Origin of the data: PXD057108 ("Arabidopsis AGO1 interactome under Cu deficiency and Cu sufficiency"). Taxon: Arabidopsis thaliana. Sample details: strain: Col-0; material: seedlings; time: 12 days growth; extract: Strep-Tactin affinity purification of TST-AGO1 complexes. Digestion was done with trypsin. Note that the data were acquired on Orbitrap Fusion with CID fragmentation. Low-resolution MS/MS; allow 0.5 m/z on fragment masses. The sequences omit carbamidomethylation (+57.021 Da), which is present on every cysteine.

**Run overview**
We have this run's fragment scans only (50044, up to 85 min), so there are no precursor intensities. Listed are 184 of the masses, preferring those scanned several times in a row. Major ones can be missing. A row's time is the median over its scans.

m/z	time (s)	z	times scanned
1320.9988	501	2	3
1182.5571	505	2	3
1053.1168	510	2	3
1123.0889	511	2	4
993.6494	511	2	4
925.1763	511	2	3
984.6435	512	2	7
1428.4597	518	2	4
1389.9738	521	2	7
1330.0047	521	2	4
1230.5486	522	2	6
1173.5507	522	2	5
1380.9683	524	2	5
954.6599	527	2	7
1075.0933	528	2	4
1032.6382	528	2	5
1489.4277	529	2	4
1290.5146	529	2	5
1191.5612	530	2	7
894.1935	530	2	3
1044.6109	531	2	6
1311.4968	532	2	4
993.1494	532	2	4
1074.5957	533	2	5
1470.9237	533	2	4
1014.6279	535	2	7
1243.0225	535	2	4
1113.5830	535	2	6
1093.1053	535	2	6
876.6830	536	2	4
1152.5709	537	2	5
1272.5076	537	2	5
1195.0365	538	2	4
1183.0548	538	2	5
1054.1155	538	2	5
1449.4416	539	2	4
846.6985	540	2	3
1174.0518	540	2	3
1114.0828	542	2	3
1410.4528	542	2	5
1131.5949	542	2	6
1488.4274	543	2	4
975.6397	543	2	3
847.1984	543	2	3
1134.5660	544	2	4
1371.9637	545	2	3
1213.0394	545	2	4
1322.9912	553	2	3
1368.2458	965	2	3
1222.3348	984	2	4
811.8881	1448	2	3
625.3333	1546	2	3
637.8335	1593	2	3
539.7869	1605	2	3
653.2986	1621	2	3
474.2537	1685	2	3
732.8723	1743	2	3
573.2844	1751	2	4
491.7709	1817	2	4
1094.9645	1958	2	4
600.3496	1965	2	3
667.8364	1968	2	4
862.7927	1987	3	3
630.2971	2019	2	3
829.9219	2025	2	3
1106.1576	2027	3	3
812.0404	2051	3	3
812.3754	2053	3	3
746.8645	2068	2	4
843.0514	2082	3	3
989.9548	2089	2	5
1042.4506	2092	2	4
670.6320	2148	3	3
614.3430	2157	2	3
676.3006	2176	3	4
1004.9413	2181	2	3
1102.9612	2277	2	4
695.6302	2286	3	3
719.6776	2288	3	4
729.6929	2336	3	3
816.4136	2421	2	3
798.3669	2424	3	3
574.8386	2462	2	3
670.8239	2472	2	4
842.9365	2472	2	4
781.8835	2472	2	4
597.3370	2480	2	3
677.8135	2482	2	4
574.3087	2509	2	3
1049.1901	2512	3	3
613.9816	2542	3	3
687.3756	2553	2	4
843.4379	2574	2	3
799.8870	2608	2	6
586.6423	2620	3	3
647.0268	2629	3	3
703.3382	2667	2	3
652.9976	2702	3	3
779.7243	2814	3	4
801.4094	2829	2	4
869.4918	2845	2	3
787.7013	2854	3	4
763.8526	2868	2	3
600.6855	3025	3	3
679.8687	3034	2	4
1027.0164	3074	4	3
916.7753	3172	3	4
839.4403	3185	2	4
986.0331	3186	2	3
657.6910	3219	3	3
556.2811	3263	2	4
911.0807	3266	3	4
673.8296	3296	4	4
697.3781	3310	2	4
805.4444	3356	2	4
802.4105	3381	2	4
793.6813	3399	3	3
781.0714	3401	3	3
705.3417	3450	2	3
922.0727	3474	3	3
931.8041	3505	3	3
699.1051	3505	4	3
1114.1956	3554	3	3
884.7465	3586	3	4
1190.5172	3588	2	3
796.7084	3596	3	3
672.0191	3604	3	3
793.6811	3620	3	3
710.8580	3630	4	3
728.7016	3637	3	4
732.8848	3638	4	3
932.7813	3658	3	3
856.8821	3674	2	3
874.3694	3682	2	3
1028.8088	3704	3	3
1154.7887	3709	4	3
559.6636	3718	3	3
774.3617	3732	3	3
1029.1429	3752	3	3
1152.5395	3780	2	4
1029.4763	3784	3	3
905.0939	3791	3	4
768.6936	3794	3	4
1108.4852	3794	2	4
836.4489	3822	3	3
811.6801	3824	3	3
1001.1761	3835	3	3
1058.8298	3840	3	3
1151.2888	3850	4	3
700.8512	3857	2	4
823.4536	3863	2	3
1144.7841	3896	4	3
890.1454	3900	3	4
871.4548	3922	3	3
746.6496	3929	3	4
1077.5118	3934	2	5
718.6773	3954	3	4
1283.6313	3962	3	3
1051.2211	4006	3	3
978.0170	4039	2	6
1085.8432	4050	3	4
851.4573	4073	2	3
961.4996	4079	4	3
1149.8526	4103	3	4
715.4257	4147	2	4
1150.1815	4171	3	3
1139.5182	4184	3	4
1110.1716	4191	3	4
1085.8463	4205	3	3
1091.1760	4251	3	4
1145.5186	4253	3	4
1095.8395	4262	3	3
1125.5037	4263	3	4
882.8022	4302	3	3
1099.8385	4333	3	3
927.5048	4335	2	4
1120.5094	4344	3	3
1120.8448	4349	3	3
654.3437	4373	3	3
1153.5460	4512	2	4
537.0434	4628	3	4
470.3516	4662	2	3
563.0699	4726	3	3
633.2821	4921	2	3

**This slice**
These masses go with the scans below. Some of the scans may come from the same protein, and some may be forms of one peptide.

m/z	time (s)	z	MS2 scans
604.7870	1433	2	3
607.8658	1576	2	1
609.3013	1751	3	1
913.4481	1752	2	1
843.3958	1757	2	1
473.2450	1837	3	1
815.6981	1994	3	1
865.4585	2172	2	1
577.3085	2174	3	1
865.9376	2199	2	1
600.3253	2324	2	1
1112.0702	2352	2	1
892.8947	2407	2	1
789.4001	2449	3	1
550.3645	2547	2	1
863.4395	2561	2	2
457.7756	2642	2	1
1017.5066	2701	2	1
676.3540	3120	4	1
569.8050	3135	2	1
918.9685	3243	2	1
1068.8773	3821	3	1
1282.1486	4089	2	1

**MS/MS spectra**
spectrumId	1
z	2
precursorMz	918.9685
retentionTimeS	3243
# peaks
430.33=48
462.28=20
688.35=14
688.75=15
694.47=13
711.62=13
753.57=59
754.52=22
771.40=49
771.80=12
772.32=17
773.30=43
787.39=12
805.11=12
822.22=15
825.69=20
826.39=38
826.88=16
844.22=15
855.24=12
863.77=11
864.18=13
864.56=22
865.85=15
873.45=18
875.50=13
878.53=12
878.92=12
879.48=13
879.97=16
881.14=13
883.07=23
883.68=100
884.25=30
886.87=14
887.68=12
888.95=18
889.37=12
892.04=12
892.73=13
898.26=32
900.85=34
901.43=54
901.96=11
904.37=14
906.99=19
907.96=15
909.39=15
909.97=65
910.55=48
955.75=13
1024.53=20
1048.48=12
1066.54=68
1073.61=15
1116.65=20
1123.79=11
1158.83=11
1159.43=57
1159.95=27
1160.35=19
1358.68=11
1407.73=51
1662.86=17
Fragment matches: [(430.33, "y3"), (771.40, "y6"), (688.35, "y11++"), (826.39, "y13++"), (462.28, "b4"), (864.56, "b7"), (1066.54, "b9"), (1407.73, "b12"), (1662.86, "b14"), (1116.65, "y9-NH3"), (1358.68, "y11-NH3"), (1048.48, "b9-H2O"), (909.97, "parent-H2O++")]
Interpretation: GKFEELCSDLLDRVR, probability 99%

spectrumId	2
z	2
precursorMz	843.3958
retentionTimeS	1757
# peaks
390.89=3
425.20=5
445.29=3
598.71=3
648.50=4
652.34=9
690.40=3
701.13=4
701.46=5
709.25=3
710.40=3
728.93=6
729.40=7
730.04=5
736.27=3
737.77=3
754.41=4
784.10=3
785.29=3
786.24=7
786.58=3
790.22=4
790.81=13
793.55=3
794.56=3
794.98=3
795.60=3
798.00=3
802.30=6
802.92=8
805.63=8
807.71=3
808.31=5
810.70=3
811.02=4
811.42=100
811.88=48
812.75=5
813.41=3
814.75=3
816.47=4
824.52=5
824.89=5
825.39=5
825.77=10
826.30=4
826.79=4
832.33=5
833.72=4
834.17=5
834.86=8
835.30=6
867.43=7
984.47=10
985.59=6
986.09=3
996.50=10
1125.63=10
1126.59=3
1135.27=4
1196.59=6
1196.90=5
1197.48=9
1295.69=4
Fragment matches: [(425.20, "y3"), (652.34, "y5"), (867.43, "y7"), (996.50, "y8"), (1125.63, "y9"), (1196.59, "y10"), (1295.69, "y11"), (690.40, "b6"), (802.30, "b7-NH3"), (1126.59, "y9 isotope")]
Interpretation: M(ox)NEVAEESKQVSYR, probability 90%

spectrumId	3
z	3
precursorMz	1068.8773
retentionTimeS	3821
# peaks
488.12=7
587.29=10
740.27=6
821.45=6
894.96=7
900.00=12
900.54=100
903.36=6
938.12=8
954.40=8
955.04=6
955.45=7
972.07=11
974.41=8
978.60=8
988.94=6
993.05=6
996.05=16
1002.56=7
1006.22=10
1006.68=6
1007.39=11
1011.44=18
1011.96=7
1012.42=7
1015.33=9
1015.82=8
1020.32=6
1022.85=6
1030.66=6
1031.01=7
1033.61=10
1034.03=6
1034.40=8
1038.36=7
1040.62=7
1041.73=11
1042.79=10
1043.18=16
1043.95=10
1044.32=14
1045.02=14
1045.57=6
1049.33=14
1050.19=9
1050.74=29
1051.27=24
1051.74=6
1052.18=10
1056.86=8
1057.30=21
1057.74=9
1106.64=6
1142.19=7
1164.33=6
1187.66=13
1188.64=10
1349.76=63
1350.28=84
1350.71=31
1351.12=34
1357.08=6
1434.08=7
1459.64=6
Fragment matches: [(821.45, "y15++"), (894.96, "y16++"), (1057.30, "y19++"), (1187.66, "y21++"), (1349.76, "y25++"), (900.54, "y25+++"), (1006.68, "y28+++"), (1045.02, "b20++")]
Interpretation: GEVGYPGGIFNPLNFAPTQEAKEKELANGR with an M+1 precursor, probability 90%

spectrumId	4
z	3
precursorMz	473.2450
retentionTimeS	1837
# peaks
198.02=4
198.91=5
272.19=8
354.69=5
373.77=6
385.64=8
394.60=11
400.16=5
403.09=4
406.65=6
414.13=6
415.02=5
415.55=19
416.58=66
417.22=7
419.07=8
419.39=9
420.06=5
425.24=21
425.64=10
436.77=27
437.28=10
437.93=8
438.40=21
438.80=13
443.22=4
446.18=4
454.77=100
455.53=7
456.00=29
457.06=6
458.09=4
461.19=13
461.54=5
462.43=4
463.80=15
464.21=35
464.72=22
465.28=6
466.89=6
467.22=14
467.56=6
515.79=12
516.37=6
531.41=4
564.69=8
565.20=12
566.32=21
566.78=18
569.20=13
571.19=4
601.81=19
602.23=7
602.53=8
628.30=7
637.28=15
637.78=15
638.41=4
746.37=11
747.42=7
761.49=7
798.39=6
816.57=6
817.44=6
Fragment matches: [(272.19, "y2"), (569.20, "y5"), (436.77, "y7++"), (515.79, "y9++"), (566.32, "y10++"), (601.81, "y11++"), (637.28, "y12++"), (464.72, "b10-H2O++"), (416.58, "b9-H2O++ or b9-NH3++"), (425.24, "b9++ or y12+++")]
Interpretation: GSAATSAFRPAEPR, probability 99%

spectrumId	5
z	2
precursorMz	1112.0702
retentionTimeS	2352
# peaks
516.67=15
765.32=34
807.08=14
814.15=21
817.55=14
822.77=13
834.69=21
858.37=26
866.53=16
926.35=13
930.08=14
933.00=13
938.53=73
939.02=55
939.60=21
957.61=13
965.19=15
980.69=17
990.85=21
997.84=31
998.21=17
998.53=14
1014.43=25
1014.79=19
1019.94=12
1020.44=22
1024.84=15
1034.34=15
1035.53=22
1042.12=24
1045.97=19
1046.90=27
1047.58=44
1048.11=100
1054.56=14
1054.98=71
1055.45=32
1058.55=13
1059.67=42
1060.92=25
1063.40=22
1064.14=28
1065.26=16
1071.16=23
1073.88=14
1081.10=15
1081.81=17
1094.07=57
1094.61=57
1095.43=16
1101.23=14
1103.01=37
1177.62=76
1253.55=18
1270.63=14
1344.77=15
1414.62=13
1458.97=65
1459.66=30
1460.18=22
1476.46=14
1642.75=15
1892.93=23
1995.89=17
Fragment matches: [(957.61, "y9"), (1014.43, "y10"), (1177.62, "y11"), (1458.97, "y14"), (1047.58, "y19++"), (765.32, "b6"), (1892.93, "b17"), (1344.77, "y13-NH3"), (1103.01, "parent-H2O++")]
Interpretation: EKYETNPALYGELAKGQSPK, probability 90%

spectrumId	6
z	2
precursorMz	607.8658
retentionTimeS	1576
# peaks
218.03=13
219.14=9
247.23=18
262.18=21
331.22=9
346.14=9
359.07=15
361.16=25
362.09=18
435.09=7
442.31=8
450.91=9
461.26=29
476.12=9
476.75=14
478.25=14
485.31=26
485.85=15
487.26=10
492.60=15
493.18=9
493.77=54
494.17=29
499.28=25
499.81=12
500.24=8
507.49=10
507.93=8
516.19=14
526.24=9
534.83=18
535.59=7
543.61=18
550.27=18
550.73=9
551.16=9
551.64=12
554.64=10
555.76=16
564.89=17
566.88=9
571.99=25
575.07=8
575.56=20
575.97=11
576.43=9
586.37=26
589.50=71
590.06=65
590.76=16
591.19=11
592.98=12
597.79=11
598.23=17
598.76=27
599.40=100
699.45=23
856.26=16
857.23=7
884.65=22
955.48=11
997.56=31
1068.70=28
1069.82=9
Fragment matches: [(884.65, "y8"), (487.26, "b4"), (699.45, "b6"), (997.56, "b9"), (1068.70, "b10"), (442.31, "y4-NH3"), (331.22, "b3 or y3"), (1069.82, "b10 isotope")]
Interpretation: SKDRLVGQIAK, probability 99%

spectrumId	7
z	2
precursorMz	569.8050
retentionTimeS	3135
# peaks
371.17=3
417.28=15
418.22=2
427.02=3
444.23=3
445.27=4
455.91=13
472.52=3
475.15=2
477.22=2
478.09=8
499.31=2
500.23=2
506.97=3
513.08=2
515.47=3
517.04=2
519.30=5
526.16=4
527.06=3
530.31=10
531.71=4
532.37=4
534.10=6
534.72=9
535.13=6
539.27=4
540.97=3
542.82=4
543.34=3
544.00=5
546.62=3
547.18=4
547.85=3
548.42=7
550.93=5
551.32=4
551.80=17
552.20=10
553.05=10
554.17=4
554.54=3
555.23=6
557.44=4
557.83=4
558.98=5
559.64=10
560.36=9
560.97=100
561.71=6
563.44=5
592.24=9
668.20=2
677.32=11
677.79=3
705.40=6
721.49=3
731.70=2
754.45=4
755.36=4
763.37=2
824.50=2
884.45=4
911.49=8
Fragment matches: [(417.28, "y4"), (530.31, "y5"), (677.32, "y6"), (824.50, "y7"), (911.49, "y8"), (444.23, "b4-H2O"), (445.27, "b4-NH3"), (592.24, "b5-NH3"), (705.40, "b6-NH3"), (560.97, "parent-H2O++"), (418.22, "y4 isotope")]
Interpretation: QVSFFLGNAR, probability 99%

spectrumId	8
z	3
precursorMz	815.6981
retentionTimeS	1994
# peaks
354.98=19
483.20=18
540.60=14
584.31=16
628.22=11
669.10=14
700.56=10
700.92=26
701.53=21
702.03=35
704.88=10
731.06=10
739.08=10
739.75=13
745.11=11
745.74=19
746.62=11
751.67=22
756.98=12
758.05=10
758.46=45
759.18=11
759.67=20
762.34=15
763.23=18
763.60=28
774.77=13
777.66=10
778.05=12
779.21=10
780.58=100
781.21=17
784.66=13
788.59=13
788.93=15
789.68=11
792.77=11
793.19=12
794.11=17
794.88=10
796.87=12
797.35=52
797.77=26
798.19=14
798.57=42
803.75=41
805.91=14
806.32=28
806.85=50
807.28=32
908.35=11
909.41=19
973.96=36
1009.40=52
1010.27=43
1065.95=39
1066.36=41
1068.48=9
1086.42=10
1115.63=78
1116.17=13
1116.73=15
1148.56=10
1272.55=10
Fragment matches: [(483.20, "y7++"), (909.41, "y15++"), (973.96, "y16++"), (1009.40, "y17++"), (1066.36, "y18++"), (1115.63, "y19++"), (628.22, "b6")]
Interpretation: SKVLAESESSAFEDQCGRCER, probability 90%

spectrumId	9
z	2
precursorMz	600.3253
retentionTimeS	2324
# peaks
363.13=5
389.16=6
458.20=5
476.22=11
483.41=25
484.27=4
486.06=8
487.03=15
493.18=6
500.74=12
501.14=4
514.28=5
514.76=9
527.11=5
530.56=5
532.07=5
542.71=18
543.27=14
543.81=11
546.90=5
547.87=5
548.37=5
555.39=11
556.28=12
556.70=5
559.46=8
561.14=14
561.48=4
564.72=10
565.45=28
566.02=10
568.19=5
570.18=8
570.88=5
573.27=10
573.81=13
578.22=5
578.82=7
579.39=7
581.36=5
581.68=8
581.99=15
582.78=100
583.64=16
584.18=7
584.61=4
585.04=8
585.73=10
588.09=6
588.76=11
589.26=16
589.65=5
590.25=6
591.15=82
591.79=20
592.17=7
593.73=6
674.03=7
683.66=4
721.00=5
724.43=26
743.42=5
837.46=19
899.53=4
Fragment matches: [(389.16, "y3"), (561.14, "y5"), (724.43, "y6"), (837.46, "y7"), (483.41, "y8++"), (363.13, "b3"), (476.22, "b4"), (543.27, "y5-H2O"), (458.20, "b4-H2O"), (591.15, "parent-H2O++")]
Interpretation: FSKLYGDLTR, probability 99%

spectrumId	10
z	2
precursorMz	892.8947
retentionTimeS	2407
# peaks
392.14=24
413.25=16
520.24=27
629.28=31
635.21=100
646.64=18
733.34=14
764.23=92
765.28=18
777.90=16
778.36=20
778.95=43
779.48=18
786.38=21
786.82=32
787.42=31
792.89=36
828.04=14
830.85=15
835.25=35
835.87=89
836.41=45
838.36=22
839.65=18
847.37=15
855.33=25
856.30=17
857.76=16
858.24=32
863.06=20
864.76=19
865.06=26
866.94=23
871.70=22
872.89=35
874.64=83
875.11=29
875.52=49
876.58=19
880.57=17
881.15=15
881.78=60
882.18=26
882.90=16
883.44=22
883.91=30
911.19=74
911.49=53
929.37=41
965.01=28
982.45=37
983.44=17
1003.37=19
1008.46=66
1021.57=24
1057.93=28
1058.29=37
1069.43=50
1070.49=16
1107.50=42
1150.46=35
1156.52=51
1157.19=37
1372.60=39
Fragment matches: [(392.14, "y3"), (520.24, "y4"), (635.21, "y5"), (764.23, "y6"), (911.19, "y7"), (982.45, "y8"), (1069.43, "y9"), (1156.52, "y10"), (1372.60, "y12"), (786.82, "y14++"), (413.25, "b4"), (629.28, "b6"), (1021.57, "b10"), (1150.46, "b11"), (1003.37, "b10-H2O"), (883.91, "parent-H2O++"), (765.28, "y6 isotope"), (983.44, "y8 isotope"), (1070.49, "y9 isotope")]
Interpretation: VLAESESSAFEDQCGR, probability 99%

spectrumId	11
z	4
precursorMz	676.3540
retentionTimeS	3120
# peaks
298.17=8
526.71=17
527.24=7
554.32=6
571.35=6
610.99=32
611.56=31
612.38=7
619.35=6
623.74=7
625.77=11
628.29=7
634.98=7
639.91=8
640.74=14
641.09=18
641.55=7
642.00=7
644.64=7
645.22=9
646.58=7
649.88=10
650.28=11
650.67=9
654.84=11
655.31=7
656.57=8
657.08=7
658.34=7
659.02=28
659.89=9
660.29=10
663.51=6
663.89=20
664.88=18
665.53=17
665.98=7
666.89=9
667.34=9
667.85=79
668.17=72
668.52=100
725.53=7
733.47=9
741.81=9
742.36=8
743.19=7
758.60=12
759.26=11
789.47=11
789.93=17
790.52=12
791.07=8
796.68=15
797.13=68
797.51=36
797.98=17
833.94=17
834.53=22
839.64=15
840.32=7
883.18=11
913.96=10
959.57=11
Fragment matches: [(610.99, "y10++"), (668.52, "y11++"), (789.47, "y13++"), (959.57, "y17++"), (758.60, "y20+++"), (797.13, "y21+++"), (741.81, "b13++"), (790.52, "b14++"), (298.17, "b2-NH3")]
Interpretation: WQDIKNPGSVNQDPIFKQYSLPK, probability 90%

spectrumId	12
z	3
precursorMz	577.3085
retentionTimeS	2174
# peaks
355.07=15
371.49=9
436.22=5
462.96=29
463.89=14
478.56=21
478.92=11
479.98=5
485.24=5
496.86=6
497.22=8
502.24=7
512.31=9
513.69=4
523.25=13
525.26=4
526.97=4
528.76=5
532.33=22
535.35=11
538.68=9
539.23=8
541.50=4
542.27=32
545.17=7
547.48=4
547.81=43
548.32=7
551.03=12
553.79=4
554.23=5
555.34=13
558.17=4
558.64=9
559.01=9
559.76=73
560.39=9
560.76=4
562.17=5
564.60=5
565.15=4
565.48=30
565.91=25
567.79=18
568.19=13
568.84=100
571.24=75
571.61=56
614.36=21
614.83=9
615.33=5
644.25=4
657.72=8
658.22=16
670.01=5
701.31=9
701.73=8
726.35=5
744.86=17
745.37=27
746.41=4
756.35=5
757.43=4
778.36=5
Fragment matches: [(478.92, "y8++"), (535.35, "y9++"), (614.36, "y11++"), (658.22, "y12++"), (701.31, "y13++"), (744.86, "y14++"), (485.24, "b5-H2O"), (547.81, "b11-H2O++"), (571.24, "parent-H2O+++")]
Interpretation: QLSSSASLPLKEDQAR, probability 99%

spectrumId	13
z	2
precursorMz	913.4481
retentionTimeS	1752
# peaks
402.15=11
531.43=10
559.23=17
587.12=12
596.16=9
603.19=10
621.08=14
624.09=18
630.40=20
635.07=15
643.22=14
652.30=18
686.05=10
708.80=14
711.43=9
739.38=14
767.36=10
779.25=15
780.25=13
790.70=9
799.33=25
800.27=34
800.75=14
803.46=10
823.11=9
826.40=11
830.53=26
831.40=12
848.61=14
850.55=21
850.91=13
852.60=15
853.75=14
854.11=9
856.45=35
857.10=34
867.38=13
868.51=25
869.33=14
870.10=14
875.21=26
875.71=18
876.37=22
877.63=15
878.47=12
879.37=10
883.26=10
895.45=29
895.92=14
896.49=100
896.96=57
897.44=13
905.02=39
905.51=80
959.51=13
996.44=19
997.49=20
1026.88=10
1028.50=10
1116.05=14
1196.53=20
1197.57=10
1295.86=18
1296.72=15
Against scan 2, this peptide measures about 140.10 Da heavier. Recurring here: that scan's y5, y7, y8, y10 and y11. Moved by the same mass: that scan's b6 to 830.53 (b7 here).
Fragment matches: [(652.30, "y5"), (867.38, "y7"), (996.44, "y8"), (1196.53, "y10"), (1295.86, "y11"), (402.15, "b3"), (531.43, "b4"), (630.40, "b5"), (830.53, "b7"), (959.51, "b8"), (1028.50, "b9-H2O"), (831.40, "b7 isotope"), (1197.57, "y10 isotope"), (1296.72, "y11 isotope")]
Interpretation: RMNEVAEESKQVSYR, probability 99%

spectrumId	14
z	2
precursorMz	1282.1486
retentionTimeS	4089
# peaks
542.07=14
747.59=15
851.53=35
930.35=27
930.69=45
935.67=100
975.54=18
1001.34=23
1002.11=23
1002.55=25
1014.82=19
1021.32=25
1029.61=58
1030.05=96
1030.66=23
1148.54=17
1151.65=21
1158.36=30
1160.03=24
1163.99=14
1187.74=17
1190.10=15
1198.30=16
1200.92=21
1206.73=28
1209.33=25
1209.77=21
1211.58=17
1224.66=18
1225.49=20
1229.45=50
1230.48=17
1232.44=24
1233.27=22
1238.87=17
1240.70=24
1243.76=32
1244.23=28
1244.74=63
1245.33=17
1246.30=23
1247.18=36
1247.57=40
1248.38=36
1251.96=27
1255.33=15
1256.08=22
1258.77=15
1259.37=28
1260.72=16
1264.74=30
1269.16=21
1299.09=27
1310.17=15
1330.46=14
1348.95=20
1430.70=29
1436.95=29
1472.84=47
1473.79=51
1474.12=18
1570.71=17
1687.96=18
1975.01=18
Fragment matches: [(930.69, "y8"), (1001.34, "y9"), (1148.54, "y10"), (1472.84, "y13"), (1029.61, "y19++"), (1209.33, "b23++"), (1244.74, "y23-H2O++ or y11-H2O"), (1473.79, "y13 isotope")]
Interpretation: GEVGYPGGIFNPLNFAPTQEAKEK, probability 90%

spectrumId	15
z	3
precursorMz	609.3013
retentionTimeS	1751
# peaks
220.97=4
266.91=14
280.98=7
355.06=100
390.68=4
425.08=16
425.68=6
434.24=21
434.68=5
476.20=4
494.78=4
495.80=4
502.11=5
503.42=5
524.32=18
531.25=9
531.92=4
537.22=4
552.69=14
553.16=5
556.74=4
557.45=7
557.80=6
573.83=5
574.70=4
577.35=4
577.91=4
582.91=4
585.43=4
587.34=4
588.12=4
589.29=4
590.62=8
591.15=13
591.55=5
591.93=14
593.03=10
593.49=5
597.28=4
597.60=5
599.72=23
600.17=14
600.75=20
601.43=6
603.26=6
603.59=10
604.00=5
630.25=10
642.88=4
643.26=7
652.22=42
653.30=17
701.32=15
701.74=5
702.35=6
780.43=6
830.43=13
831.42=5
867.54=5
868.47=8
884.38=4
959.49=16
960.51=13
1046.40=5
The same neutral mass as scan 13, in a different charge state and at about the same time. The peaks in common include that scan's b4, b5, b7, b8, y5 and y7.
Fragment matches: [(425.08, "y3"), (524.32, "y4"), (652.22, "y5"), (780.43, "y6"), (867.54, "y7"), (434.24, "y7++"), (531.25, "b4"), (630.25, "b5"), (830.43, "b7"), (959.49, "b8"), (1046.40, "b9"), (701.32, "b6 or b12++"), (603.59, "parent-H2O+++"), (653.30, "y5 isotope"), (831.42, "b7 isotope")]
Interpretation: RMNEVAEESKQVSYR, probability 99%

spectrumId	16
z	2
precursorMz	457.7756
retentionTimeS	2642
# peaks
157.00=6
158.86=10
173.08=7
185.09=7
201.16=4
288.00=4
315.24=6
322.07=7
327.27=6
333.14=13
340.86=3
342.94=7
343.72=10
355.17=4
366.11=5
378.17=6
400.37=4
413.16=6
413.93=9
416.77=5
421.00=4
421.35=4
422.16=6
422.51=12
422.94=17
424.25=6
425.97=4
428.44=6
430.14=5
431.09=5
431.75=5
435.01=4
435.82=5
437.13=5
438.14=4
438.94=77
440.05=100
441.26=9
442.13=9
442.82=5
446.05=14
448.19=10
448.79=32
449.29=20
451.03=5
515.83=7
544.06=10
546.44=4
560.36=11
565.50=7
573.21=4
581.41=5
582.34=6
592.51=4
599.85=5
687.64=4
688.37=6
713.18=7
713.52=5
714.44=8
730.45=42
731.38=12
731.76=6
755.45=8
Fragment matches: [(333.14, "y3"), (446.05, "y4"), (560.36, "y5"), (730.45, "y7"), (422.51, "y8++"), (185.09, "b2"), (355.17, "b4"), (582.34, "b6"), (315.24, "y3-H2O"), (448.79, "parent-H2O++"), (731.38, "y7 isotope")]
Interpretation: ALGLNIGTR, probability 98%

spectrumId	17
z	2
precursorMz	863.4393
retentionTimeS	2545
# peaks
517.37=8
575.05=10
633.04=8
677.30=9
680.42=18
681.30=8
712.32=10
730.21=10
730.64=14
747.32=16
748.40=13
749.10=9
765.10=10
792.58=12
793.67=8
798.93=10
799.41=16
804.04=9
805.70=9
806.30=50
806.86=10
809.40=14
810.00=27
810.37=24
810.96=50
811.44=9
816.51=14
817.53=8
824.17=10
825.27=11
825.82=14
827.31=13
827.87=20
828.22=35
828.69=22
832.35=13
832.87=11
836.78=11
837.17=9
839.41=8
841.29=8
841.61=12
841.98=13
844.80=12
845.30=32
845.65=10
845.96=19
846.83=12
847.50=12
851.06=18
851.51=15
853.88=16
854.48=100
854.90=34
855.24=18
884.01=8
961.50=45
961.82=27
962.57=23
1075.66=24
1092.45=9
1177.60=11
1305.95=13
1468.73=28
Against scan 5, the neutral mass is about 497.26 Da lighter. Moved by the same mass, divided by the ion's charge: that scan's y10 to 517.37 (y5 here), y11 to 680.42 (y6 here), y14 to 961.50 (y9 here), y19++ to 798.93 (y14++ here).
Fragment matches: [(517.37, "y5"), (680.42, "y6"), (961.50, "y9"), (1075.66, "y10"), (1468.73, "y13"), (798.93, "y14++"), (847.50, "y8-NH3"), (747.32, "b6-H2O"), (854.48, "parent-H2O++"), (681.30, "y6 isotope")]
Interpretation: EKYETNPALYGELAK, probability 99%

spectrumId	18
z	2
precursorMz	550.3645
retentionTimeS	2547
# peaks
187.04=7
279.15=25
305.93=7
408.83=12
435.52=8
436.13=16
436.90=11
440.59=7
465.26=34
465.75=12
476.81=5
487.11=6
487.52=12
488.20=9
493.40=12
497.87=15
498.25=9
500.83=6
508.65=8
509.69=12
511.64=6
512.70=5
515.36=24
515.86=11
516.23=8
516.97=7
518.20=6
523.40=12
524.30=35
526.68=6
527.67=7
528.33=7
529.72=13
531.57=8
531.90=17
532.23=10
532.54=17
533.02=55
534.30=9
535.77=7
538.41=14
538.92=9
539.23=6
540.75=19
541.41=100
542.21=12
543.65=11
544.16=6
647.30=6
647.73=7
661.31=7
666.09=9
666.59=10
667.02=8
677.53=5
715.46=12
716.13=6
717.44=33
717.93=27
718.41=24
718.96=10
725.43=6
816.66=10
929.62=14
Fragment matches: [(515.36, "y4"), (715.46, "y6"), (816.66, "y7"), (408.83, "y7++"), (929.62, "y8"), (465.26, "y8++"), (498.25, "y4-NH3"), (541.41, "parent-H2O++")]
Interpretation: AVLTSIVLKR, probability 90%

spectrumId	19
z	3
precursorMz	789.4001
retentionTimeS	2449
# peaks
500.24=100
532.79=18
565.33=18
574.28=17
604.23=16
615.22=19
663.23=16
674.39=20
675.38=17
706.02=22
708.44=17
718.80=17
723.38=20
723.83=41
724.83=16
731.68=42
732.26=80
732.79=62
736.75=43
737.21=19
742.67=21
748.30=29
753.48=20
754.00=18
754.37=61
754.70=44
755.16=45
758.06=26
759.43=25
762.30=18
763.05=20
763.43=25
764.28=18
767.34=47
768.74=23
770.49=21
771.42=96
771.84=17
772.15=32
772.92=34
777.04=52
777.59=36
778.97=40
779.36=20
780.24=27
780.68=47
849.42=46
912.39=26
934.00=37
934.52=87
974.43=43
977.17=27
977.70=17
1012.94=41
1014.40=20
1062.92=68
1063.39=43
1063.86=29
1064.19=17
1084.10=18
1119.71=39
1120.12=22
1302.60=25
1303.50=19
Fragment matches: [(500.24, "y4"), (615.22, "y5"), (762.30, "y6"), (849.42, "y7"), (532.79, "y9++"), (912.39, "y17++"), (977.17, "y18++"), (1012.94, "y19++"), (1062.92, "y20++"), (1119.71, "y21++"), (1302.60, "b13"), (759.43, "b15++"), (934.00, "b18++"), (731.68, "b21+++"), (1303.50, "b13 isotope")]
Interpretation: KITAELQAASSSDSKSFDPVER, probability 99%

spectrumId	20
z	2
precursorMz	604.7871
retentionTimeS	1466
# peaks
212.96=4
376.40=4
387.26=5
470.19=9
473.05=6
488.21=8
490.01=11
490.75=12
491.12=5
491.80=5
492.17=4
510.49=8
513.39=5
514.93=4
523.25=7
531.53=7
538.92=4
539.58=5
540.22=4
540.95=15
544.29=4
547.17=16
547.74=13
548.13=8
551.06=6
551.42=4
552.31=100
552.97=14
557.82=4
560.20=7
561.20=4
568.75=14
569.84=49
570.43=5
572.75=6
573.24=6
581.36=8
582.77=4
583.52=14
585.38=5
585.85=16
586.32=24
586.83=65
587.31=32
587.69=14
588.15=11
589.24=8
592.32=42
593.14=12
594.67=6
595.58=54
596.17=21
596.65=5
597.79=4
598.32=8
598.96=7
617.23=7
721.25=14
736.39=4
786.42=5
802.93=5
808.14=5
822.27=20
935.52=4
Fragment matches: [(592.32, "y6"), (721.25, "y7"), (822.27, "y8"), (935.52, "y9"), (387.26, "b4"), (488.21, "b5"), (617.23, "b6"), (470.19, "b5-H2O"), (595.58, "parent-H2O++"), (593.14, "y6 isotope")]
Interpretation: ASDLTEPSSSSK, probability 90%

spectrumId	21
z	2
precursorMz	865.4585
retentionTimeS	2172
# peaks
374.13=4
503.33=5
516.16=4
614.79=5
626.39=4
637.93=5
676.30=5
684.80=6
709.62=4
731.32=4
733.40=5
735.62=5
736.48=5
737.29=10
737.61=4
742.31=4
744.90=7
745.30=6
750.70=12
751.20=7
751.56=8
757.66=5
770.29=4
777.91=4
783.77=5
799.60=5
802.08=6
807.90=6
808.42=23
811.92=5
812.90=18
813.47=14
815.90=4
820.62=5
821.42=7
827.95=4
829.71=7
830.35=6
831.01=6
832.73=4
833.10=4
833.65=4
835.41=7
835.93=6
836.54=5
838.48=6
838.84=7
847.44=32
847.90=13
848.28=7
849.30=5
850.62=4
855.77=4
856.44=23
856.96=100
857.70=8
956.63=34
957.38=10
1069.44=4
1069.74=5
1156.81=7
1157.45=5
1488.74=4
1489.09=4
Fragment matches: [(374.13, "y3"), (956.63, "y8"), (1069.74, "y9"), (1488.74, "y14"), (744.90, "y14++"), (503.33, "b5"), (856.44, "parent-H2O++")]
Interpretation: QLSSSASLPLKEDQAR, probability 90%

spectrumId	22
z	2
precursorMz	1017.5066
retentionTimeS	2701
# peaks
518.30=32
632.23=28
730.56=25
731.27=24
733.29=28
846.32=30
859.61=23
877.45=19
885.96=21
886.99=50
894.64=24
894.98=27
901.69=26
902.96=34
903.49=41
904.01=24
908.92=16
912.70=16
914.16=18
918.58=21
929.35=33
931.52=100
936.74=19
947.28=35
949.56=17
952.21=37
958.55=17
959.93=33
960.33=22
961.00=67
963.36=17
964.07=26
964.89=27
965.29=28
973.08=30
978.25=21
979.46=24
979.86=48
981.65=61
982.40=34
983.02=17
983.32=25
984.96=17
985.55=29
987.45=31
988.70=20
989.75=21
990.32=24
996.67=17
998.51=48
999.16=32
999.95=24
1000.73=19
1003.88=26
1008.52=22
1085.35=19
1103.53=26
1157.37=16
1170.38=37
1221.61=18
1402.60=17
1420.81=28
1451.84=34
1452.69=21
Fragment matches: [(518.30, "y4"), (632.23, "y5"), (733.29, "y6"), (931.52, "y8"), (1451.84, "y14"), (961.00, "y18++"), (929.35, "b9"), (1103.53, "b11"), (1402.60, "b14"), (998.51, "b10-H2O"), (1085.35, "b11-H2O"), (1008.52, "parent-H2O++"), (1452.69, "y14 isotope")]
Interpretation: LINELSGSDSSPTTNTIER, probability 90%

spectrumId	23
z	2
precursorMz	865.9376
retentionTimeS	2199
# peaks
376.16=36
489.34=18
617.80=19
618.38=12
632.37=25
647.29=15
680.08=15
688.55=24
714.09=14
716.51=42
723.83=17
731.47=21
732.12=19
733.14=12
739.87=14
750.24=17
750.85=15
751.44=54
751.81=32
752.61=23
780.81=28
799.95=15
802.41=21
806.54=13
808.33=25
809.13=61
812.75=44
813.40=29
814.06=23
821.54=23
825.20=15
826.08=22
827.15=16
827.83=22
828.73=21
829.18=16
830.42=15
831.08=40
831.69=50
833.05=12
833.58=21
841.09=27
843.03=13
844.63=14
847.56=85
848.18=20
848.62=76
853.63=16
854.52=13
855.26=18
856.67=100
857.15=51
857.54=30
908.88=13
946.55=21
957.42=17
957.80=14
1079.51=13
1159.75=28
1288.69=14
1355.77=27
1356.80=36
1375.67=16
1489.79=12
Fragment matches: [(376.16, "y3"), (489.34, "y4"), (716.51, "y6"), (831.69, "y7"), (946.55, "y8"), (1159.75, "y10"), (1288.69, "y11"), (1375.67, "y12"), (688.55, "y12++"), (723.83, "y13++"), (780.81, "y14++"), (1355.77, "b13"), (856.67, "parent-H2O++")]
Interpretation: GNLASENVDDVKISNR, probability 99%

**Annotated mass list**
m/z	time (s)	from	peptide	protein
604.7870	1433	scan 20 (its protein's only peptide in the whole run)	ASDLTEPSSSSK	Vacuolar membrane protease (Q0WVZ7) (rests on one peptide)
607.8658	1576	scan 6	SKDRLVGQIAK	HSP70-7
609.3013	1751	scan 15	RMNEVAEESKQVSYR	HSP70-7
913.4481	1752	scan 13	RMNEVAEESKQVSYR	HSP70-7
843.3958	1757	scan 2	M(ox)NEVAEESKQVSYR	HSP70-7
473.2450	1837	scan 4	GSAATSAFRPAEPR	T17F15.80
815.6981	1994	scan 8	SKVLAESESSAFEDQCGRCER	BCA2
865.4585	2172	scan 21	QLSSSASLPLKEDQAR	T17F15.80
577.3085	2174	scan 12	QLSSSASLPLKEDQAR	T17F15.80
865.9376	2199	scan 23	GNLASENVDDVKISNR	HSP90-7
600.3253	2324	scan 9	FSKLYGDLTR	Expressed protein (O80503)
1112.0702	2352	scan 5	EKYETNPALYGELAKGQSPK	BCA2 (or a close relative)
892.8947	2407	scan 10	VLAESESSAFEDQCGR	BCA2
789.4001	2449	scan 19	KITAELQAASSSDSKSFDPVER	BCA2
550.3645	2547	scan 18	AVLTSIVLKR	AK2 (or a close relative)
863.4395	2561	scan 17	EKYETNPALYGELAK	BCA2 (or a close relative)
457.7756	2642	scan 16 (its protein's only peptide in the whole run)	ALGLNIGTR	AAA-type ATPase family protein / ankyrin repeat family protein (Q9C5C7) (rests on one peptide)
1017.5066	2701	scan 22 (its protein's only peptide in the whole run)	LINELSGSDSSPTTNTIER	BZIP25 (rests on one peptide)
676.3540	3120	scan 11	WQDIKNPGSVNQDPIFKQYSLPK	LHCA4
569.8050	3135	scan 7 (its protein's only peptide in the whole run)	QVSFFLGNAR	PAT24 (rests on one peptide)
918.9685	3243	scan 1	GKFEELCSDLLDRVR	HSP70-7
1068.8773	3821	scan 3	GEVGYPGGIFNPLNFAPTQEAKEKELANGR with an M+1 precursor	LHCA4
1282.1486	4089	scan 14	GEVGYPGGIFNPLNFAPTQEAKEK	LHCA4

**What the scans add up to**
- Scans 1, 2, 6, 13 and 15: 4 peptides of Heat shock 70 kDa protein 7, chloroplastic (HSP70-7, Q9LTX9). These scans cover residues 121-131, 152-166 and 374-388 of its 718 residues.
- Scans 3, 11 and 14: 3 peptides of Chlorophyll a-b binding protein 4, chloroplastic (LHCA4, P27521). These scans cover residues 158-210 of its 251 residues.
- Scans 4, 12 and 21: 2 peptides of Uncharacterized protein T17F15.80 (T17F15.80, Q9SU68). These scans cover residues 1211-1224 and 1571-1586 of its 1613 residues.
- Scans 5, 8, 10, 17 and 19: 5 peptides of Beta carbonic anhydrase 2, chloroplastic (BCA2, P42737). These scans cover residues 105-126, 137-156 and 257-277 of its 331 residues. 2 of the peptides could also come from a close relative.